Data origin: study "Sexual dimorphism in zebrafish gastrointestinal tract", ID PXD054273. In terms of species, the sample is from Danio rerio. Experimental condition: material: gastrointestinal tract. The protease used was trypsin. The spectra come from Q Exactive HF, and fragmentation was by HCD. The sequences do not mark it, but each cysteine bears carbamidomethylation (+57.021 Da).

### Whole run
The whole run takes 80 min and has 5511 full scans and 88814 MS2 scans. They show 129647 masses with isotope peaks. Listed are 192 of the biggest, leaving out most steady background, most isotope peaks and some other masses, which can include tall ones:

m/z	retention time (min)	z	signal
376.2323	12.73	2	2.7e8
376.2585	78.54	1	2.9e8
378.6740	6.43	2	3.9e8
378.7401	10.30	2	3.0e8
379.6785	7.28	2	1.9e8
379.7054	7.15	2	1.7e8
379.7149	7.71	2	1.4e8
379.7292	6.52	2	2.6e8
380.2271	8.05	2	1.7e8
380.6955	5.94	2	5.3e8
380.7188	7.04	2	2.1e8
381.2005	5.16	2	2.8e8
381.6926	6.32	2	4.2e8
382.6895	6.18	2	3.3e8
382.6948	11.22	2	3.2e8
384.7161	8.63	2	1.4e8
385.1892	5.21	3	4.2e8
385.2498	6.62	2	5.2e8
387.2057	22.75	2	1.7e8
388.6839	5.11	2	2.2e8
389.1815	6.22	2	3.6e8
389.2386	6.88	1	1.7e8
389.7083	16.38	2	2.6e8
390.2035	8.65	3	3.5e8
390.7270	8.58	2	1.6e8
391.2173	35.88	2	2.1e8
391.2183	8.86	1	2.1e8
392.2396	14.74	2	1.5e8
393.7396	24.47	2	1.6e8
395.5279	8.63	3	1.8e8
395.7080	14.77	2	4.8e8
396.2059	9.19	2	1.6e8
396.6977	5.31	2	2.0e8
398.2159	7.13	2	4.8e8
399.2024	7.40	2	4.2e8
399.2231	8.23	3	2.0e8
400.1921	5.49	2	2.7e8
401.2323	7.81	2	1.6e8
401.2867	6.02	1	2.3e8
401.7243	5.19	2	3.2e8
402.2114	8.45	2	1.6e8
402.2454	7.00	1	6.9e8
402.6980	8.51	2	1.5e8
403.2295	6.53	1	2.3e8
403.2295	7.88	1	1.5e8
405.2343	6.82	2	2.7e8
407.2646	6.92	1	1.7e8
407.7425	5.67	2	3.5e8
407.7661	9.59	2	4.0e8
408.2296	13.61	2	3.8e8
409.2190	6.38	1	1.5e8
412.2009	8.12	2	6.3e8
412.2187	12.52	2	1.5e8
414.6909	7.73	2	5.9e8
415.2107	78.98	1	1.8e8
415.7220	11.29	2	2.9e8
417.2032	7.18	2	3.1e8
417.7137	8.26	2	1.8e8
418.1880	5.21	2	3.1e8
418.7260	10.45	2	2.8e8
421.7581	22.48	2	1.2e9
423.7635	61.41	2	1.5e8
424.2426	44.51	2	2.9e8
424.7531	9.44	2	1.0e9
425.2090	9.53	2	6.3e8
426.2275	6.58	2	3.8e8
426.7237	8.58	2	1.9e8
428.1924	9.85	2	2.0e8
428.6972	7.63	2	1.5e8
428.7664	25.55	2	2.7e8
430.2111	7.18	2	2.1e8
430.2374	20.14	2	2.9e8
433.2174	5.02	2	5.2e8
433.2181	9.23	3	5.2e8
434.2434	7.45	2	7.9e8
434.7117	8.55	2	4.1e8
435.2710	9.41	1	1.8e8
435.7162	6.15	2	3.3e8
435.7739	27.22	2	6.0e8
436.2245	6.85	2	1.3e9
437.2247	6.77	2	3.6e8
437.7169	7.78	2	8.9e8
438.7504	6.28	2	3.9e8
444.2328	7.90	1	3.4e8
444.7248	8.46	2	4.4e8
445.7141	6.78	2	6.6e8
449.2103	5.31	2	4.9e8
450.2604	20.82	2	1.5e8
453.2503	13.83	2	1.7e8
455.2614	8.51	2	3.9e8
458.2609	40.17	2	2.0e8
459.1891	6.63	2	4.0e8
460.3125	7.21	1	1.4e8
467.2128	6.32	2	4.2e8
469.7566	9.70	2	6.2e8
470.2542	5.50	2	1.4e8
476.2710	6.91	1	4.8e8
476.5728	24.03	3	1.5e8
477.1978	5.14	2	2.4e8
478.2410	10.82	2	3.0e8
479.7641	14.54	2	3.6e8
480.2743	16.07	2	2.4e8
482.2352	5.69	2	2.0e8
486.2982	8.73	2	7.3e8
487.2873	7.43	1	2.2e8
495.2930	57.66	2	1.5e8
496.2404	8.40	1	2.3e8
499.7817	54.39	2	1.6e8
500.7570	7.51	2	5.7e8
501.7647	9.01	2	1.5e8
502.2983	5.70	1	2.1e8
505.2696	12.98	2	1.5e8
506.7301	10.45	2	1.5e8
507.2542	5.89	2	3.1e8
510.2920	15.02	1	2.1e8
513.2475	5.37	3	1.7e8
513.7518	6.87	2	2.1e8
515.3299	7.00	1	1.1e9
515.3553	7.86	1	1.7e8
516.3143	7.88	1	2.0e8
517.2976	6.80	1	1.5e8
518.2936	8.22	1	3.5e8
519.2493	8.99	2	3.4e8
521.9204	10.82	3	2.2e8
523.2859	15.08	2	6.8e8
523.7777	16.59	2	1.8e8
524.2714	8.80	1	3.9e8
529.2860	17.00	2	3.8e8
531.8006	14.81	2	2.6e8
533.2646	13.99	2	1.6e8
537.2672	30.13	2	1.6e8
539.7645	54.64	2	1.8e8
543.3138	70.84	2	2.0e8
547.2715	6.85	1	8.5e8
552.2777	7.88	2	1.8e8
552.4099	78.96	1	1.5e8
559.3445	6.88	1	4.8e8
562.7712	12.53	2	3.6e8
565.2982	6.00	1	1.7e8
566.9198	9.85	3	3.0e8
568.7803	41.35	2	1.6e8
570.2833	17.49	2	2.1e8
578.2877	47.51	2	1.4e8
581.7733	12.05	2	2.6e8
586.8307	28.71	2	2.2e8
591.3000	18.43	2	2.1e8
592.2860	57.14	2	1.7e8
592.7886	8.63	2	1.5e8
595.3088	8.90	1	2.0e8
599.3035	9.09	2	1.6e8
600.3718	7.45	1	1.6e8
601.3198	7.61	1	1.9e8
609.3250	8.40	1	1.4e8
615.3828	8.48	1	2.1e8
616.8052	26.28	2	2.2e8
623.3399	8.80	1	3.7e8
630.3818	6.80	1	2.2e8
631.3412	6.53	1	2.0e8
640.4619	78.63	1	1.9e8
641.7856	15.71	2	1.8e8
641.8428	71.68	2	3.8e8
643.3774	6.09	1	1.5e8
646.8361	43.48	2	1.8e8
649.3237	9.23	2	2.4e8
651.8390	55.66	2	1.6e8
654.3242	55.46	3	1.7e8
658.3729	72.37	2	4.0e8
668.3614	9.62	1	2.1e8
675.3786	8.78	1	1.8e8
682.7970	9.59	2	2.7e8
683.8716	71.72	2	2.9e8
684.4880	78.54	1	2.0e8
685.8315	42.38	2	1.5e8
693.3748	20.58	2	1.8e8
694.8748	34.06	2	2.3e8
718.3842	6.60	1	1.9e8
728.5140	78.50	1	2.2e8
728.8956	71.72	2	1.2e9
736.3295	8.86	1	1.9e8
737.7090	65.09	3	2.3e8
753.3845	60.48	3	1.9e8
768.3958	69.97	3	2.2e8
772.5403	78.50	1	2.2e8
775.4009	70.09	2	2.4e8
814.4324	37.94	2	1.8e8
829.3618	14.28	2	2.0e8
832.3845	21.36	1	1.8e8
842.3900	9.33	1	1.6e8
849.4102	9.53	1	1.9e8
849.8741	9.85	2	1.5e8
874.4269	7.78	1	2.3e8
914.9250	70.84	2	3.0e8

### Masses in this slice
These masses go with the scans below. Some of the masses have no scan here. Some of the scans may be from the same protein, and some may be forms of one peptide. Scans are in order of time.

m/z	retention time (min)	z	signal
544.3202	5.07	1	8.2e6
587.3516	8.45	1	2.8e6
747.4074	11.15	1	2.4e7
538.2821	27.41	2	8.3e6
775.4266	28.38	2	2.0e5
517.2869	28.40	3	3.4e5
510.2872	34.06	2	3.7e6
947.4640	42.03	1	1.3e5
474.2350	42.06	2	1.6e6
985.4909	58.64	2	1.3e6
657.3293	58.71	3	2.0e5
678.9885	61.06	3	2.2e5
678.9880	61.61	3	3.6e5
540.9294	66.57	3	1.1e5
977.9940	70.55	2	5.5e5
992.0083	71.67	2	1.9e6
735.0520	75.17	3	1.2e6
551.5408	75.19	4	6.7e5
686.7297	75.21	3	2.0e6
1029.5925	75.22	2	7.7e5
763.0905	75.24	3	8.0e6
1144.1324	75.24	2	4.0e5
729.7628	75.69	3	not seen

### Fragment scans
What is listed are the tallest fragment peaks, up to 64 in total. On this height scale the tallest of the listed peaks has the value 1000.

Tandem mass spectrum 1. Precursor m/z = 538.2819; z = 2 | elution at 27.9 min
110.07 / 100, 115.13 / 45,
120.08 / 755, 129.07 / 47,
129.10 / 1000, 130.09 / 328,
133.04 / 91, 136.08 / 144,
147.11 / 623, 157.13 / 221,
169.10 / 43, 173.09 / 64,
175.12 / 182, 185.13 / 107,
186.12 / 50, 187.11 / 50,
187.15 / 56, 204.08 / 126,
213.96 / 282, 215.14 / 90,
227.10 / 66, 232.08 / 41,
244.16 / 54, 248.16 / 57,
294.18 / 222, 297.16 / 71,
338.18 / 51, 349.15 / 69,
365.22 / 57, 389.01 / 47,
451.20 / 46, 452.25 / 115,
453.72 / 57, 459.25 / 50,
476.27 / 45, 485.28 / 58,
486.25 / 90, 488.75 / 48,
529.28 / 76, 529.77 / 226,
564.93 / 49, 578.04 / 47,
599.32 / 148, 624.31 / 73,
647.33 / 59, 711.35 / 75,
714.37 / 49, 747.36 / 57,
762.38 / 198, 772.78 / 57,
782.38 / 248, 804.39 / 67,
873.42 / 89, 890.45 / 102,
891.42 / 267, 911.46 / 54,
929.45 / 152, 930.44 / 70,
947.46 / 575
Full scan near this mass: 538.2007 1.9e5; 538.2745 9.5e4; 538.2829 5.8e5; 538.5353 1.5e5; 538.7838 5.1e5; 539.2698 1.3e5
Candidate sequences:
- KGQYFSAFK: 0.99
From: Xanthine dehydrogenase/oxidase (xdh, E7F022)
Fragment ions: 120.08 -> Imm-F | 129.10 -> y1-H2O | 130.09 -> y1-NH3 | 136.08 -> Imm-Y | 147.11 -> y1 | 169.10 -> b2-NH3 | 186.12 -> b2 | 294.18 -> y2 | 297.16 -> b3-NH3 | 349.15 -> GQY internal | 365.22 -> y3 | 452.25 -> y4 | 529.77 -> precursor-NH3 2+ | 599.32 -> y5 | 624.31 -> b5 | 711.35 -> b6 | 762.38 -> y6 | 782.38 -> b7 | 873.42 -> y7-NH3 | 890.45 -> y7 | 929.45 -> b8 | 930.44 -> y8-NH3 | 947.46 -> y8

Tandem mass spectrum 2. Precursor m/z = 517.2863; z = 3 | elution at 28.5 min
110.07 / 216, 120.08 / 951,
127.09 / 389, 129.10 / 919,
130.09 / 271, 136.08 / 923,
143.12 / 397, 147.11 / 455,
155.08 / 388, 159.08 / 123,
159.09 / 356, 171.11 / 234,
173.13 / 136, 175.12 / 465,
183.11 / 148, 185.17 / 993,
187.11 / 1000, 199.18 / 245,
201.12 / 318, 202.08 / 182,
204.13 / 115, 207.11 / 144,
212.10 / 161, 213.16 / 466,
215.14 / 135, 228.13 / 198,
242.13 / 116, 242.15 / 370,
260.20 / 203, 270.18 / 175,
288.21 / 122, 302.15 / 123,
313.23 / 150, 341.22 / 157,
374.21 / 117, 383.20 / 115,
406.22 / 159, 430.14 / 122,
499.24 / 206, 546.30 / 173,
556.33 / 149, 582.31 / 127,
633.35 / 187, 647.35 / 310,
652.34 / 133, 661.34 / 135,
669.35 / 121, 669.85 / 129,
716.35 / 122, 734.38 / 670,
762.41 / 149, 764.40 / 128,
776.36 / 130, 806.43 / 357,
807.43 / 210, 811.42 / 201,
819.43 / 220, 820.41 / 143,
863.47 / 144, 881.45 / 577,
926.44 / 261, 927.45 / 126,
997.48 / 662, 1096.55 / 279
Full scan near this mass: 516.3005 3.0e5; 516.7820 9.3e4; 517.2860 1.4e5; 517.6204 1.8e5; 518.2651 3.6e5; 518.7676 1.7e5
Candidate sequences:
- IVGAIVADTQAHAQR: 0.99
From: Xanthine dehydrogenase/oxidase (xdh, E7F022)
Fragment ions: 110.07 -> Imm-H | 175.12 -> y1 | 185.17 -> a2 | 213.16 -> b2 | 228.13 -> VGA internal | 242.15 -> GAI internal | 270.18 -> b3 | 313.23 -> a4 | 341.22 -> b4 | 374.21 -> y3 | 406.22 -> y7 2+ | 499.24 -> y9 2+ | 582.31 -> y5 | 669.35 -> y13 2+ | 669.85 -> y13 2+ isotope | 811.42 -> y7 | 926.44 -> y8 | 997.48 -> y9 | 1096.55 -> y10

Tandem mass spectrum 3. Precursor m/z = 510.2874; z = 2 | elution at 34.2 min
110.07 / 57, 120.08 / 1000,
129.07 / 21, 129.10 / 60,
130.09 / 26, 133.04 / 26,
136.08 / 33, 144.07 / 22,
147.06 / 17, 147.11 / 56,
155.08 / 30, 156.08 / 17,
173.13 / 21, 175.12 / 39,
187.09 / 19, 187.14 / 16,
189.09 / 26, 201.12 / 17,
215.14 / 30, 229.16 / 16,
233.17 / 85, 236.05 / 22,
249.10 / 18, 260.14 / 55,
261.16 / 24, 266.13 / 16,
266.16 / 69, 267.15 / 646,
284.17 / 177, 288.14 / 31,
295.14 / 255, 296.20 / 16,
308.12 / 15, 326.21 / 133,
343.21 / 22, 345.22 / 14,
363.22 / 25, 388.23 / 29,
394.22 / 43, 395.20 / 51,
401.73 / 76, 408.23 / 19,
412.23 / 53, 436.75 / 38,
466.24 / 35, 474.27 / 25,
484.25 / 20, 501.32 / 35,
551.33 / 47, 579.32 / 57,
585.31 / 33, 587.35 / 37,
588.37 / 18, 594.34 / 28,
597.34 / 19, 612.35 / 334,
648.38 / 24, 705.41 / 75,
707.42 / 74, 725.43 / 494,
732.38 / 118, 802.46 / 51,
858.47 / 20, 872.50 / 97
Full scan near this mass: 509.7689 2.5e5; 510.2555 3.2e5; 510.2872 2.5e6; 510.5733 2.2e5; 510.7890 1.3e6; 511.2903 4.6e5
Candidate sequences:
- FFLTVQHK: 0.99
From: Xanthine dehydrogenase/oxidase (xdh, E7F022)
Fragment ions: 110.07 -> Imm-H | 120.08 -> Imm-F | 129.10 -> y1-H2O | 130.09 -> y1-NH3 | 147.11 -> y1 | 173.13 -> TV-CO internal | 187.14 -> LT-CO internal | 201.12 -> TV internal | 215.14 -> LT internal | 233.17 -> FL-CO internal | 261.16 -> FL internal | 266.13 -> QH internal | 266.16 -> y2-H2O | 267.15 -> a2 | 284.17 -> y2 | 295.14 -> b2 | 363.22 -> y6 2+ | 394.22 -> y3-H2O | 395.20 -> y3-NH3 | 408.23 -> b3 | 412.23 -> y3 | 436.75 -> y7 2+ | 466.24 -> TVQH internal | 594.34 -> y5-H2O | 612.35 -> y5 | 707.42 -> y6-H2O | 725.43 -> y6 | 872.50 -> y7

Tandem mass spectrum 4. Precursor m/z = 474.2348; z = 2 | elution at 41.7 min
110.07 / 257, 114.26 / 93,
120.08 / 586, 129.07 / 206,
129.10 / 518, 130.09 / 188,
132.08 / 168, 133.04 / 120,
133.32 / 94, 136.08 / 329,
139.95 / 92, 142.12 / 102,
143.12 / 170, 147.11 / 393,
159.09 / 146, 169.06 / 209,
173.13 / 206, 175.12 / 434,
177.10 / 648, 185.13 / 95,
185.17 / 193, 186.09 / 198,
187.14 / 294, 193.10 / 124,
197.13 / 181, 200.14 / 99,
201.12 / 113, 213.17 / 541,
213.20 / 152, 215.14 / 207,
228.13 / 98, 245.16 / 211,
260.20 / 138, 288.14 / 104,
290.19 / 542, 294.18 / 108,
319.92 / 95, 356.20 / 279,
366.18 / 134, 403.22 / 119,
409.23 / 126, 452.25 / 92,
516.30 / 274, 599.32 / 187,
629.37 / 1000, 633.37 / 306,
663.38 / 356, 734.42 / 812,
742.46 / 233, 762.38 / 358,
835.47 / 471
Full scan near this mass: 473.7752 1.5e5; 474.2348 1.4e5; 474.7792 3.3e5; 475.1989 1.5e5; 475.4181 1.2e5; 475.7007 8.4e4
Compared with scan 1, this peptide measures about 128.09 Da lighter. Recurring here: scan 1's y1, y2, y4, y5 and y6.
Candidate sequences:
- GQYFSAFK: 0.85
From: Xanthine dehydrogenase/oxidase (xdh, E7F022)
Fragment ions: 120.08 -> Imm-F | 129.10 -> y1-H2O | 130.09 -> y1-NH3 | 136.08 -> Imm-Y | 147.11 -> y1 | 169.06 -> b2-NH3 | 186.09 -> b2 | 294.18 -> y2 | 452.25 -> y4 | 599.32 -> y5 | 762.38 -> y6

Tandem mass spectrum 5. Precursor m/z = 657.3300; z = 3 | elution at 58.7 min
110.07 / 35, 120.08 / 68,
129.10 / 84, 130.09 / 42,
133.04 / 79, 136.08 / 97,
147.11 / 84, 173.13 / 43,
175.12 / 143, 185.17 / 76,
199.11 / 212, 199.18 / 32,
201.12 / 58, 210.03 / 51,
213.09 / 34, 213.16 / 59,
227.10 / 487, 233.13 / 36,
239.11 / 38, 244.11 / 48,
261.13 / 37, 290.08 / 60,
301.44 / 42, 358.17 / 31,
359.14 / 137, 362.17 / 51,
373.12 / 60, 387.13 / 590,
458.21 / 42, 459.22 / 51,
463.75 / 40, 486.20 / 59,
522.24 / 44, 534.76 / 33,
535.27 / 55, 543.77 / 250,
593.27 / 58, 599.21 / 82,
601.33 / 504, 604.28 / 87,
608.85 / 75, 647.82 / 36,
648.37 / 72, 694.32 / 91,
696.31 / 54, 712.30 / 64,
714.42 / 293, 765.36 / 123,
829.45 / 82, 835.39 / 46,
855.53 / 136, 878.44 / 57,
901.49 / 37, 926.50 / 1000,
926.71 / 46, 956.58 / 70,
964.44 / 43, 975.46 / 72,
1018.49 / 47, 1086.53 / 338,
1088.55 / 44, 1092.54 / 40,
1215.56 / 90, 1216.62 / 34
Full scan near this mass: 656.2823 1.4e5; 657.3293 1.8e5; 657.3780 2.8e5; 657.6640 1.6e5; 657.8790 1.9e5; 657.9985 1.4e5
Candidate sequences:
- ISYGGM(ox)APVTVLATATCNK: 0.90
From: Xanthine dehydrogenase/oxidase (xdh, E7F022)
Fragment ions: 129.10 -> y1-H2O | 130.09 -> y1-NH3 | 133.04 -> Imm-C(cam) | 136.08 -> Imm-Y | 147.11 -> y1 | 173.13 -> a2 | 201.12 -> b2 | 522.24 -> y4 | 593.27 -> y5 | 694.32 -> y6 | 696.31 -> b7 | 765.36 -> y7 | 878.44 -> y8 | 975.46 -> b10-H2O | 1092.54 -> b11

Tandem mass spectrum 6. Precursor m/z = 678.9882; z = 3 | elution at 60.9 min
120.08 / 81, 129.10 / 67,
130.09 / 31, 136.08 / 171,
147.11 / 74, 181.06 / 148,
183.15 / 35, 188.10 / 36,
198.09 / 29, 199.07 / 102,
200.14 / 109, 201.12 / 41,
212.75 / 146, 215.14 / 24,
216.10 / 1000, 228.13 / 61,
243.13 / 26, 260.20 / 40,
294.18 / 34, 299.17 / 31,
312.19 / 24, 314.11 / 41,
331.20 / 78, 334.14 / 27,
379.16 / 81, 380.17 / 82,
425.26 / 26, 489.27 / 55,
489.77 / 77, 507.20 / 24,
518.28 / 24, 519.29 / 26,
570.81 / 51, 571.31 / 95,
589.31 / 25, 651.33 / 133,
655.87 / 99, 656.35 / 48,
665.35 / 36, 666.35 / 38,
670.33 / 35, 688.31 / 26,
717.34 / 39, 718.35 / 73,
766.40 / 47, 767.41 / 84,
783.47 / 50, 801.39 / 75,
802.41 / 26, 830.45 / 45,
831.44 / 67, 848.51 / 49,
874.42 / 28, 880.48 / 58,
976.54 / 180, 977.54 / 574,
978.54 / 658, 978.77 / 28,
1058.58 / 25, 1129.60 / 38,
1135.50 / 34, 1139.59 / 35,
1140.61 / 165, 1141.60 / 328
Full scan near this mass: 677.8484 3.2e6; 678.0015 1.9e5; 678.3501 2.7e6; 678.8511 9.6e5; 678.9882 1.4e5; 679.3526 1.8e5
Candidate sequences:
- KEDDISIVTCGM(ox)NVYFK: 0.90
From: Xanthine dehydrogenase/oxidase (xdh, E7F022)
Fragment ions: 120.08 -> Imm-F | 129.10 -> y1-H2O | 130.09 -> y1-NH3 | 136.08 -> Imm-Y | 147.11 -> y1 | 294.18 -> y2 | 688.31 -> b6 | 801.39 -> b7 | 874.42 -> y7 | 1135.50 -> y9
Probable second peptide in the scan: SQYPLTFEEIK (2+), giving 216.10 -> b2 | 260.20 -> y2 | 379.16 -> b3 | 518.28 -> y4 | 665.35 -> y5 | 766.40 -> y6 | 976.54 -> y8 | 1139.59 -> y9

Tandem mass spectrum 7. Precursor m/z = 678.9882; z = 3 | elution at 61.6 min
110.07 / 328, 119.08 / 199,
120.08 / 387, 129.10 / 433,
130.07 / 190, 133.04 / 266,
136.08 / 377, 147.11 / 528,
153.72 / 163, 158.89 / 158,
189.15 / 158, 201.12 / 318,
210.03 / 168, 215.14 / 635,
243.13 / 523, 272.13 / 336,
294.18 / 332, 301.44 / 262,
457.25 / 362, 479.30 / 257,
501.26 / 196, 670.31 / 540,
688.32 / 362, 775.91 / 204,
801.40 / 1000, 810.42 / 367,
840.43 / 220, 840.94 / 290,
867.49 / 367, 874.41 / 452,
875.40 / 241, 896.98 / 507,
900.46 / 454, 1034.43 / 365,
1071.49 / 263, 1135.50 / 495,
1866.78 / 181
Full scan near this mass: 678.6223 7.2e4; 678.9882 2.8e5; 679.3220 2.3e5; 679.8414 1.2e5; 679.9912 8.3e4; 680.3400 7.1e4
The same precursor as scan 6. The peaks in common include scan 6's b6, b7, y1, y2, y7 and y9.
Candidate sequences:
- KEDDISIVTCGM(ox)NVYFK: 0.99
From: Xanthine dehydrogenase/oxidase (xdh, E7F022)
Fragment ions: 120.08 -> Imm-F | 129.10 -> y1-H2O | 133.04 -> Imm-C(cam) | 136.08 -> Imm-Y | 147.11 -> y1 | 201.12 -> IS internal | 294.18 -> y2 | 457.25 -> y3 | 501.26 -> b9 2+ | 670.31 -> b6-H2O | 688.32 -> b6 | 801.40 -> b7 | 810.42 -> y7-CH4SO | 874.41 -> y7 | 900.46 -> b8 | 1034.43 -> y8 | 1071.49 -> y9-CH4SO | 1135.50 -> y9

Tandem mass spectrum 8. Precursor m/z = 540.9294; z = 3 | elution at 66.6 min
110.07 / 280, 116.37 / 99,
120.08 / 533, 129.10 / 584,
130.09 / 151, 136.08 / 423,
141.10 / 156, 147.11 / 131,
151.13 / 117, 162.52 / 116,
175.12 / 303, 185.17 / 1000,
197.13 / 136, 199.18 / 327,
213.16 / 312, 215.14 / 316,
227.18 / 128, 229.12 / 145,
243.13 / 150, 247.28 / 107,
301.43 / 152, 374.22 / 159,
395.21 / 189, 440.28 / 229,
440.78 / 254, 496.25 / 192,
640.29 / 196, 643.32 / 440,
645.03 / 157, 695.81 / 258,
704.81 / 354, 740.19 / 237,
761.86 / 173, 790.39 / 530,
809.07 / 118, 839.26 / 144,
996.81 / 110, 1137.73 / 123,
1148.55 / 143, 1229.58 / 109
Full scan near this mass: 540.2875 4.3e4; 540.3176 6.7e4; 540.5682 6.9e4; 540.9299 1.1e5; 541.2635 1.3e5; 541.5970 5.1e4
Candidate sequences:
- VLEMDDKFFTGYR: 0.99
From: Xanthine dehydrogenase/oxidase (xdh, E7F022)
Fragment ions: 120.08 -> Imm-F | 136.08 -> Imm-Y | 175.12 -> y1 | 185.17 -> a2 | 213.16 -> b2 | 215.14 -> LE-CO internal | 243.13 -> LE internal | 395.21 -> y3 | 496.25 -> y4 | 640.29 -> y10 2+ | 643.32 -> y5 | 695.81 -> y11-H2O 2+ | 704.81 -> y11 2+ | 790.39 -> y6 | 1148.55 -> y9

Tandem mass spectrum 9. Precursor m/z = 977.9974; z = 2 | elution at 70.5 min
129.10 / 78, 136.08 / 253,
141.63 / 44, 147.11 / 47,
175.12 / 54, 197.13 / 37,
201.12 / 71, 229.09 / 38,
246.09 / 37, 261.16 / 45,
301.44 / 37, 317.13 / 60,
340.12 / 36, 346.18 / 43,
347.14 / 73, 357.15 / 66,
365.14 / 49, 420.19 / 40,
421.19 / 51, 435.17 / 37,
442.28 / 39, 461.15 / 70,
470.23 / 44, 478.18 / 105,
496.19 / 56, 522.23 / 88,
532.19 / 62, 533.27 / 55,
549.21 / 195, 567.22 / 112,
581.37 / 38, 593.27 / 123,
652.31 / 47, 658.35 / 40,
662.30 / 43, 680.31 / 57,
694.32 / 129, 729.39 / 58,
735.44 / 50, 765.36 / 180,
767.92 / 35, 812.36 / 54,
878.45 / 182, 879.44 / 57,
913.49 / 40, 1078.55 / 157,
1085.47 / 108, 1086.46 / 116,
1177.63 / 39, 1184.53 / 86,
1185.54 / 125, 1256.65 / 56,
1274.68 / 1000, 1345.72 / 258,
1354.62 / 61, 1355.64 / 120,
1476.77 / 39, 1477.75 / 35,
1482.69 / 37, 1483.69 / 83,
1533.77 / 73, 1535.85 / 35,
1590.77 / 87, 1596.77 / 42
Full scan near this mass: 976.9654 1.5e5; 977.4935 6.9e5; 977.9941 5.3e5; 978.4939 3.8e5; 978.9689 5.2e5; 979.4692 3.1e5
Candidate sequences:
- ISYGGMAPVTVLATATCNK isolated at M+1: 0.99
From: Xanthine dehydrogenase/oxidase (xdh, E7F022)
Fragment ions: 129.10 -> y1-H2O | 136.08 -> Imm-Y | 147.11 -> y1 | 197.13 -> PV internal | 201.12 -> b2 | 246.09 -> GGM internal | 261.16 -> y2 | 317.13 -> GGMA internal | 346.18 -> b3-H2O | 365.14 -> SYGG internal | 421.19 -> y3 | 522.23 -> y4 | 581.37 -> PVTVLA internal | 593.27 -> y5 | 652.31 -> a7 | 662.30 -> b7-H2O | 680.31 -> b7 | 694.32 -> y6 | 765.36 -> y7 | 878.45 -> y8 | 1078.55 -> y10 | 1177.63 -> y11 | 1256.65 -> y12-H2O | 1274.68 -> y12 | 1345.72 -> y13 | 1476.77 -> y14

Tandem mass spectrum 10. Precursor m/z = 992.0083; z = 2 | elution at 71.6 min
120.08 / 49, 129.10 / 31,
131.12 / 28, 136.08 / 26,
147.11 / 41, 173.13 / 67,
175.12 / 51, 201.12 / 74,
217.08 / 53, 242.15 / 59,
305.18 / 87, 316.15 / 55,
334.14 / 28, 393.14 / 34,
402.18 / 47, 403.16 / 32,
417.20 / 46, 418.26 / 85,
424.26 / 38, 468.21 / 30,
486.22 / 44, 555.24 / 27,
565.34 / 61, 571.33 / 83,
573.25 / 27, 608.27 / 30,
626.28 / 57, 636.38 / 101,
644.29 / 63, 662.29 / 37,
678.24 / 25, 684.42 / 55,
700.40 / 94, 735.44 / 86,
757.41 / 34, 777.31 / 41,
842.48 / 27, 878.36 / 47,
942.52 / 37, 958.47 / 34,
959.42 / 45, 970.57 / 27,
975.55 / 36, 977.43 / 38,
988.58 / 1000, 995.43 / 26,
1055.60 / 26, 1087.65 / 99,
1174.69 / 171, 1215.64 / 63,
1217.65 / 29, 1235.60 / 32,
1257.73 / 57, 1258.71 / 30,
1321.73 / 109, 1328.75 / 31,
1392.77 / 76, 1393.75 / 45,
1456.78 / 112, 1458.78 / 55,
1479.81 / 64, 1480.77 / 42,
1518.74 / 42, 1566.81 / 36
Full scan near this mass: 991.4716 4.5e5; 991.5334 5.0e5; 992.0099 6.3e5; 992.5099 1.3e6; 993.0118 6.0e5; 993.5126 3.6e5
Candidate sequences:
- SIDTSSAM(ox)SVPGVVAFISAK: 0.99
From: Xanthine dehydrogenase/oxidase (xdh, E7F022)
Fragment ions: 120.08 -> Imm-F | 129.10 -> y1-H2O | 147.11 -> y1 | 173.13 -> a2 | 201.12 -> b2 | 217.08 -> DT internal | 305.18 -> y3 | 316.15 -> b3 | 334.14 -> M(ox)SV internal | 393.14 -> SSAM(ox) internal | 417.20 -> b4 | 418.26 -> y4 | 424.26 -> PGVVA internal | 486.22 -> b5-H2O | 565.34 -> y5 | 571.33 -> PGVVAF internal | 573.25 -> b6-H2O | 636.38 -> y6 | 644.29 -> b7-H2O | 662.29 -> b7 | 735.44 -> y7 | 878.36 -> b9-H2O | 970.57 -> y10-H2O | 977.43 -> b10-H2O | 988.58 -> y10 | 995.43 -> b10 | 1087.65 -> y11 | 1174.69 -> y12 | 1257.73 -> y13-CH4SO | 1321.73 -> y13 | 1392.77 -> y14 | 1479.81 -> y15 | 1566.81 -> y16

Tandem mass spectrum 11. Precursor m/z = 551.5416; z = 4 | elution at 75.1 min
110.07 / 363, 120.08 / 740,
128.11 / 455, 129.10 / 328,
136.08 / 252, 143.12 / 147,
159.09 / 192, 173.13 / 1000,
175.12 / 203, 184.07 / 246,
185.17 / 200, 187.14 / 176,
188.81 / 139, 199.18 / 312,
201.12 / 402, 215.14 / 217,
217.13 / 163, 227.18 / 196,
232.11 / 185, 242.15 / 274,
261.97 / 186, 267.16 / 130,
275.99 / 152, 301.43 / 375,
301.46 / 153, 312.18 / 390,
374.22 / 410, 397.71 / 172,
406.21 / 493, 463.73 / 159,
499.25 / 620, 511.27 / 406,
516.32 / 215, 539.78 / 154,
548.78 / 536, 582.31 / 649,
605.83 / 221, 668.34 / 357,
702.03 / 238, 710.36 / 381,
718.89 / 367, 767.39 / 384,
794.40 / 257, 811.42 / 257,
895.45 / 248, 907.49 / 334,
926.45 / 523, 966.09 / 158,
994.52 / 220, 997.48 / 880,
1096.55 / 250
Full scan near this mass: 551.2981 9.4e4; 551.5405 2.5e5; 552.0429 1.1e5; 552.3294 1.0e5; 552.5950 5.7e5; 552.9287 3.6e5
Compared with scan 2, this peptide measures about 653.30 Da heavier. Recurring here: that scan's y3, y5, y7, y7 2+, y8, y9, y9 2+ and y10. Moved by the same mass: scan 2's b4 to 994.52 (b10 here).
Candidate sequences:
- VTCVGHIVGAIVADTQAHAQR: 0.99
From: Xanthine dehydrogenase/oxidase (xdh, E7F022)
Fragment ions: 110.07 -> Imm-H | 173.13 -> a2 | 175.12 -> y1 | 201.12 -> b2 | 242.15 -> GAI internal | 374.22 -> y3 | 397.71 -> y7-NH3 2+ | 406.21 -> y7 2+ | 463.73 -> y8 2+ | 499.25 -> y9 2+ | 511.27 -> y4 | 539.78 -> y10-H2O 2+ | 548.78 -> y10 2+ | 582.31 -> y5 | 668.34 -> y19 3+ | 702.03 -> y20 3+ | 710.36 -> y6 | 718.89 -> y14 2+ | 767.39 -> b7 | 794.40 -> y7-NH3 | 811.42 -> y7 | 926.45 -> y8 | 994.52 -> b10 | 997.48 -> y9 | 1096.55 -> y10

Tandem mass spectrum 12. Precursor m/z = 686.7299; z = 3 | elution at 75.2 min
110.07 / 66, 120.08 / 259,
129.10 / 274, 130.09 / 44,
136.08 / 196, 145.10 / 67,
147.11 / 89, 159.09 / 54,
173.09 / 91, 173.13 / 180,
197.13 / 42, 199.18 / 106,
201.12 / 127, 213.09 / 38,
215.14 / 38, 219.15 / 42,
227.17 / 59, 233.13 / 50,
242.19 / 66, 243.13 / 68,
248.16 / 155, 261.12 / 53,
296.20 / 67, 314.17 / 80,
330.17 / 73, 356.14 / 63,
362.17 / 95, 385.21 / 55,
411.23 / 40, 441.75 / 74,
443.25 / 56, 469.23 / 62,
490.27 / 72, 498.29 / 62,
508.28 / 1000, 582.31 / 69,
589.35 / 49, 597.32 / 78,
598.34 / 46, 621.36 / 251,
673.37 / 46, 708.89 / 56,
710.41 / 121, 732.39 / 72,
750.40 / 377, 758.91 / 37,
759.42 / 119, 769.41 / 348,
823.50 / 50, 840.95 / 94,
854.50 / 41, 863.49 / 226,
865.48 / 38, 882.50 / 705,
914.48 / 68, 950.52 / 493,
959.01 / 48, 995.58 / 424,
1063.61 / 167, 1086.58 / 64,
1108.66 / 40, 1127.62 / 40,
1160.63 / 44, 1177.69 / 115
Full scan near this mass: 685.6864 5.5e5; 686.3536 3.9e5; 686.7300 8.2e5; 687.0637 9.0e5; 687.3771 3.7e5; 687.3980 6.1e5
Candidate sequences:
- TALKPEEILLSIEIPYTK: 0.99
From: Xanthine dehydrogenase/oxidase (xdh, E7F022)
Fragment ions: 129.10 -> y1-H2O | 130.09 -> y1-NH3 | 136.08 -> Imm-Y | 145.10 -> a2 | 147.11 -> y1 | 173.09 -> b2 | 173.13 -> LS-CO internal | 199.18 -> IL-CO internal | 201.12 -> LS internal | 215.14 -> EI-CO internal | 227.17 -> IL internal | 233.13 -> PY-CO internal | 242.19 -> LK internal | 243.13 -> EI internal | 248.16 -> y2 | 261.12 -> PY internal | 330.17 -> SIE internal | 356.14 -> PEE internal | 362.17 -> PYT internal | 385.21 -> b7 2+ | 411.23 -> y3 | 441.75 -> b8 2+ | 443.25 -> LSIE internal | 490.27 -> y4-H2O | 498.29 -> b9 2+ | 508.28 -> y4 | 582.31 -> PEEIL internal | 589.35 -> b11-H2O 2+ | 621.36 -> y5 | 710.41 -> b13-H2O 2+ | 732.39 -> y6-H2O | 750.40 -> y6 | 769.41 -> b7 | 854.50 -> a8 | 863.49 -> y7 | 882.50 -> b8 | 950.52 -> y8 | 995.58 -> b9 | 1063.61 -> y9 | 1108.66 -> b10 | 1177.69 -> b11-H2O

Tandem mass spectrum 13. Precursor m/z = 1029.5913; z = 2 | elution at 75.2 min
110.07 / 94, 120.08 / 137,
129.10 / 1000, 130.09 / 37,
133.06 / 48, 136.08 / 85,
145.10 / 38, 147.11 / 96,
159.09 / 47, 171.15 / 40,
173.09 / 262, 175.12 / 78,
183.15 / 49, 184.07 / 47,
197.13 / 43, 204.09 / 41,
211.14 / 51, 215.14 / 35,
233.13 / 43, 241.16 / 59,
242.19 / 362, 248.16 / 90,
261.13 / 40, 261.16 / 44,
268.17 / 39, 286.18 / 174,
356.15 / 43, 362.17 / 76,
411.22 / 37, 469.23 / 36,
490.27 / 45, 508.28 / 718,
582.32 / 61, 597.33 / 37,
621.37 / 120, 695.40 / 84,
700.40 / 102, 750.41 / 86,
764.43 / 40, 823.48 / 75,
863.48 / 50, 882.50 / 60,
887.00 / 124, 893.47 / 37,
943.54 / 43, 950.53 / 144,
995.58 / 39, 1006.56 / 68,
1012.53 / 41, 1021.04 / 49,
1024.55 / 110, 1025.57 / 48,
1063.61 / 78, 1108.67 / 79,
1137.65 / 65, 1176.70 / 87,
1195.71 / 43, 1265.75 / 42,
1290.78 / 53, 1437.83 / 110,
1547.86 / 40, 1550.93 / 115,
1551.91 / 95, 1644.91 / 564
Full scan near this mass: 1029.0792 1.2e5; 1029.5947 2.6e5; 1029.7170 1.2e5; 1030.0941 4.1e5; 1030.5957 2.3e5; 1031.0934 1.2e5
The same neutral mass as scan 12, at another charge and at about the same time. The peaks in common include that scan's y2, y3, y4, y5, y6, y7, y8 and y9.
Candidate sequences:
- TALKPEEILLSIEIPYTK: 0.99
From: Xanthine dehydrogenase/oxidase (xdh, E7F022)
Fragment ions: 129.10 -> y1-H2O | 130.09 -> y1-NH3 | 136.08 -> Imm-Y | 145.10 -> a2 | 147.11 -> y1 | 173.09 -> b2 | 183.15 -> IP-CO internal | 211.14 -> IP internal | 233.13 -> PY-CO internal | 242.19 -> LK internal | 248.16 -> y2 | 261.13 -> PY internal | 268.17 -> b3-H2O | 286.18 -> b3 | 356.15 -> PEE internal | 362.17 -> PYT internal | 411.22 -> y3 | 469.23 -> PEEI internal | 490.27 -> y4-H2O | 508.28 -> y4 | 582.32 -> PEEIL internal | 621.37 -> y5 | 695.40 -> PEEILL internal | 750.41 -> y6 | 863.48 -> y7 | 882.50 -> b8 | 887.00 -> y15 2+ | 943.54 -> y16 2+ | 950.53 -> y8 | 995.58 -> b9 | 1063.61 -> y9 | 1108.67 -> b10 | 1176.70 -> y10 | 1195.71 -> b11 | 1290.78 -> b12-H2O | 1437.83 -> b13 | 1547.86 -> y13 | 1550.93 -> b14 | 1644.91 -> y14

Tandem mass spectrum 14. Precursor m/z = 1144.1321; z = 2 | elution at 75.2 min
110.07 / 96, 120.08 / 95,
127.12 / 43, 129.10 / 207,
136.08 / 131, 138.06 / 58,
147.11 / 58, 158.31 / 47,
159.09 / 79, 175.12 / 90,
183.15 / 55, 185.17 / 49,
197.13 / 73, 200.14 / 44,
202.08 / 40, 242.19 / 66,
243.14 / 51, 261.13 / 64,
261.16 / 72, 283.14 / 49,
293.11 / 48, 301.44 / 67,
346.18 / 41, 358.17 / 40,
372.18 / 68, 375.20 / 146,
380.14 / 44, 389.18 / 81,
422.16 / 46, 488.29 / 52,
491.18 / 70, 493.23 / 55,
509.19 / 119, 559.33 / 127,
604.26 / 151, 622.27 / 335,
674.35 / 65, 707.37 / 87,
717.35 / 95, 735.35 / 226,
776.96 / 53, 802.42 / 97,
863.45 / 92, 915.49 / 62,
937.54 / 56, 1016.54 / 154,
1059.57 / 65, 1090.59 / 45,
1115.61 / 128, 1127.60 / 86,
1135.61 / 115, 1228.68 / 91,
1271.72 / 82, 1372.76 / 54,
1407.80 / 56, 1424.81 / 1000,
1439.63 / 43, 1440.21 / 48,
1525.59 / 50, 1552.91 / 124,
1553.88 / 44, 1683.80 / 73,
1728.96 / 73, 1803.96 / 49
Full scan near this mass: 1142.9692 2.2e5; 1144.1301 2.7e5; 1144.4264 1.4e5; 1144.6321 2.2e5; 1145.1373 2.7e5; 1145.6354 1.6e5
Candidate sequences:
- ISYEELKPVIVTIQDAINNK: 0.99
From: Xanthine dehydrogenase/oxidase (xdh, E7F022)
Fragment ions: 129.10 -> y1-H2O | 136.08 -> Imm-Y | 147.11 -> y1 | 197.13 -> PV internal | 242.19 -> LK internal | 243.14 -> EL internal | 261.16 -> y2 | 293.11 -> YE internal | 346.18 -> b3-H2O | 358.17 -> y3-NH3 | 372.18 -> EEL internal | 375.20 -> y3 | 380.14 -> SYE internal | 422.16 -> YEE internal | 488.29 -> y4 | 493.23 -> b4 | 509.19 -> SYEE internal | 559.33 -> y5 | 604.26 -> b5-H2O | 622.27 -> b5 | 674.35 -> y6 | 707.37 -> a6 | 717.35 -> b6-H2O | 735.35 -> b6 | 776.96 -> y14 2+ | 802.42 -> y7 | 863.45 -> b7 | 915.49 -> y8 | 1016.54 -> y9 | 1059.57 -> b9 | 1115.61 -> y10 | 1135.61 -> precursor-NH3 2+ | 1228.68 -> y11 | 1271.72 -> b11 | 1372.76 -> b12 | 1407.80 -> y13-NH3 | 1424.81 -> y13 | 1552.91 -> y14 | 1728.96 -> b15

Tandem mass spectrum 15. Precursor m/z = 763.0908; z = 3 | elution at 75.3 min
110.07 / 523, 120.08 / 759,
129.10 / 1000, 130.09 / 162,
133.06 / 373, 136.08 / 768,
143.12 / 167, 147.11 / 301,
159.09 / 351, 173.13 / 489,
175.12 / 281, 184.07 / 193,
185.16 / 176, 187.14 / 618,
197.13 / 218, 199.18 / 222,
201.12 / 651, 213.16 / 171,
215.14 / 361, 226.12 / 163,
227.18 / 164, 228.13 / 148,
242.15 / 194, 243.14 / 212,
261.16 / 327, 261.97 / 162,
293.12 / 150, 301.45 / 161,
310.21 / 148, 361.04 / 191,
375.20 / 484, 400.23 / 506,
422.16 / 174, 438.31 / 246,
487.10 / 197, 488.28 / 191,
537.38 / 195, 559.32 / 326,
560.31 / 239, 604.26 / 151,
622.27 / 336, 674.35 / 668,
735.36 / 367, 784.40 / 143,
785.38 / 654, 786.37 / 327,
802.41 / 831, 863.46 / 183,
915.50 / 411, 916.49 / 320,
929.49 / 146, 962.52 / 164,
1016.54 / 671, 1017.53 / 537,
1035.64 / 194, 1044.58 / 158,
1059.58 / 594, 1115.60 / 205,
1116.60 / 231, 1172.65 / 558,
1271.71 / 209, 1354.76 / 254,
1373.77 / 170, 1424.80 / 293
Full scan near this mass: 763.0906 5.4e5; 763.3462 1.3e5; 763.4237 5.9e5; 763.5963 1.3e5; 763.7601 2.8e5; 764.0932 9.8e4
The same neutral mass as scan 14, in a different charge state and at about the same time. Recurring here: that scan's y4, y5, y6, y7, y8, y9, y10 and y13.
Candidate sequences:
- ISYEELKPVIVTIQDAINNK: 0.99
From: Xanthine dehydrogenase/oxidase (xdh, E7F022)
Fragment ions: 129.10 -> y1-H2O | 130.09 -> y1-NH3 | 136.08 -> Imm-Y | 147.11 -> y1 | 173.13 -> a2 | 185.16 -> VI-CO internal | 187.14 -> TI-CO internal | 197.13 -> PV internal | 201.12 -> b2 | 213.16 -> VI internal | 215.14 -> TI internal | 228.13 -> IN internal | 242.15 -> IQ internal | 243.14 -> EL internal | 261.16 -> y2 | 293.12 -> YE internal | 310.21 -> PVI internal | 375.20 -> y3 | 422.16 -> YEE internal | 438.31 -> LKPV internal | 488.28 -> y4 | 559.32 -> y5 | 604.26 -> b5-H2O | 622.27 -> b5 | 674.35 -> y6 | 735.36 -> b6 | 784.40 -> y7-H2O | 785.38 -> y7-NH3 | 802.41 -> y7 | 863.46 -> b7 | 915.50 -> y8 | 1016.54 -> y9 | 1059.58 -> b9 | 1115.60 -> y10 | 1172.65 -> b10 | 1271.71 -> b11 | 1354.76 -> b12-H2O | 1424.80 -> y13

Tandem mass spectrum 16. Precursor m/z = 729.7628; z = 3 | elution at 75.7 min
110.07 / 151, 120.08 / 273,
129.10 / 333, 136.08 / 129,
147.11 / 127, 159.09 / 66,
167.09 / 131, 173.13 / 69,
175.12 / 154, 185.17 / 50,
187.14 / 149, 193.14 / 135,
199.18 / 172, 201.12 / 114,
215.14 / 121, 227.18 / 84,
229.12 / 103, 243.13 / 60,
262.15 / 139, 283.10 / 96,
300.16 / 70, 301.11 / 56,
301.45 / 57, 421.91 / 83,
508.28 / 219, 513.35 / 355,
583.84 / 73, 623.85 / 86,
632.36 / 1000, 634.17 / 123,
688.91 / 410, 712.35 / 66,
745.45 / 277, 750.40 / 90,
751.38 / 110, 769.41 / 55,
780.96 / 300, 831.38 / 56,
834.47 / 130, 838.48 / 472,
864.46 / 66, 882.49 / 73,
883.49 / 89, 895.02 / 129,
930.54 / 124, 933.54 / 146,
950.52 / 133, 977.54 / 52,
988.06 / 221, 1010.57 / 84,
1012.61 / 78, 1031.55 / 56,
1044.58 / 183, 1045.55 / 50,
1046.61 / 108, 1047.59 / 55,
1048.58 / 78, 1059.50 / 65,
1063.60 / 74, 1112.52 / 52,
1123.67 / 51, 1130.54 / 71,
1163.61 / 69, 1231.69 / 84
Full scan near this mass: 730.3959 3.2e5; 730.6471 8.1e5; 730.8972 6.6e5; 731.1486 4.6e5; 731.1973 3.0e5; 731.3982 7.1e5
Candidate sequences:
- KTALKPEEILLSIEIPYTK isolated at M+1: 0.75
From: Xanthine dehydrogenase/oxidase (xdh, E7F022), if the peptide is right
Fragment ions: 129.10 -> y1-H2O | 136.08 -> Imm-Y | 147.11 -> y1 | 508.28 -> y4 | 750.40 -> y6 | 950.52 -> y8 | 1010.57 -> b9 | 1063.60 -> y9 | 1123.67 -> b10

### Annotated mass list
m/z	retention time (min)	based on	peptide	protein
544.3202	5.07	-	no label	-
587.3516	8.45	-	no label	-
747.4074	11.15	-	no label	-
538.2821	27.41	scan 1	KGQYFSAFK	xdh
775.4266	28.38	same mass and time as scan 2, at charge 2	IVGAIVADTQAHAQR	xdh
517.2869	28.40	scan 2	IVGAIVADTQAHAQR	xdh
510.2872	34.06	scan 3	FFLTVQHK	xdh
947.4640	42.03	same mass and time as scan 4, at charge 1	GQYFSAFK	xdh
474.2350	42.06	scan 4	GQYFSAFK	xdh
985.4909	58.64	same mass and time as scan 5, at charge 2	ISYGGM(ox)APVTVLATATCNK	xdh
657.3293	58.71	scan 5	ISYGGM(ox)APVTVLATATCNK	xdh
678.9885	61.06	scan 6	KEDDISIVTCGM(ox)NVYFK	xdh
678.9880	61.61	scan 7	KEDDISIVTCGM(ox)NVYFK	xdh
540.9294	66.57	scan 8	VLEMDDKFFTGYR	xdh
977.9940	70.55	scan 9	ISYGGMAPVTVLATATCNK isolated at M+1	xdh
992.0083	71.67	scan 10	SIDTSSAM(ox)SVPGVVAFISAK	xdh
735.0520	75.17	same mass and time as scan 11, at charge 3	VTCVGHIVGAIVADTQAHAQR	xdh
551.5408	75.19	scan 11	VTCVGHIVGAIVADTQAHAQR	xdh
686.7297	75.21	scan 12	TALKPEEILLSIEIPYTK	xdh
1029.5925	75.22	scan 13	TALKPEEILLSIEIPYTK	xdh
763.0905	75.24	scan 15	ISYEELKPVIVTIQDAINNK	xdh
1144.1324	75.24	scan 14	ISYEELKPVIVTIQDAINNK	xdh
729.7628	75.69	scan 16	KTALKPEEILLSIEIPYTK isolated at M+1 (uncertain)	xdh, if the peptide is right

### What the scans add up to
- Scans 1, 2, 3, 4, 5, 6, 7, 8, 9, 10, 11, 12, 13, 14 and 15: 11 peptides of Xanthine dehydrogenase/oxidase (xdh, E7F022). These scans cover residues 399-411, 413-439, 444-460, 471-489, 536-543, 639-658, 681-701 and 708-727 of its 1351 residues. Scan 16 may belong here too.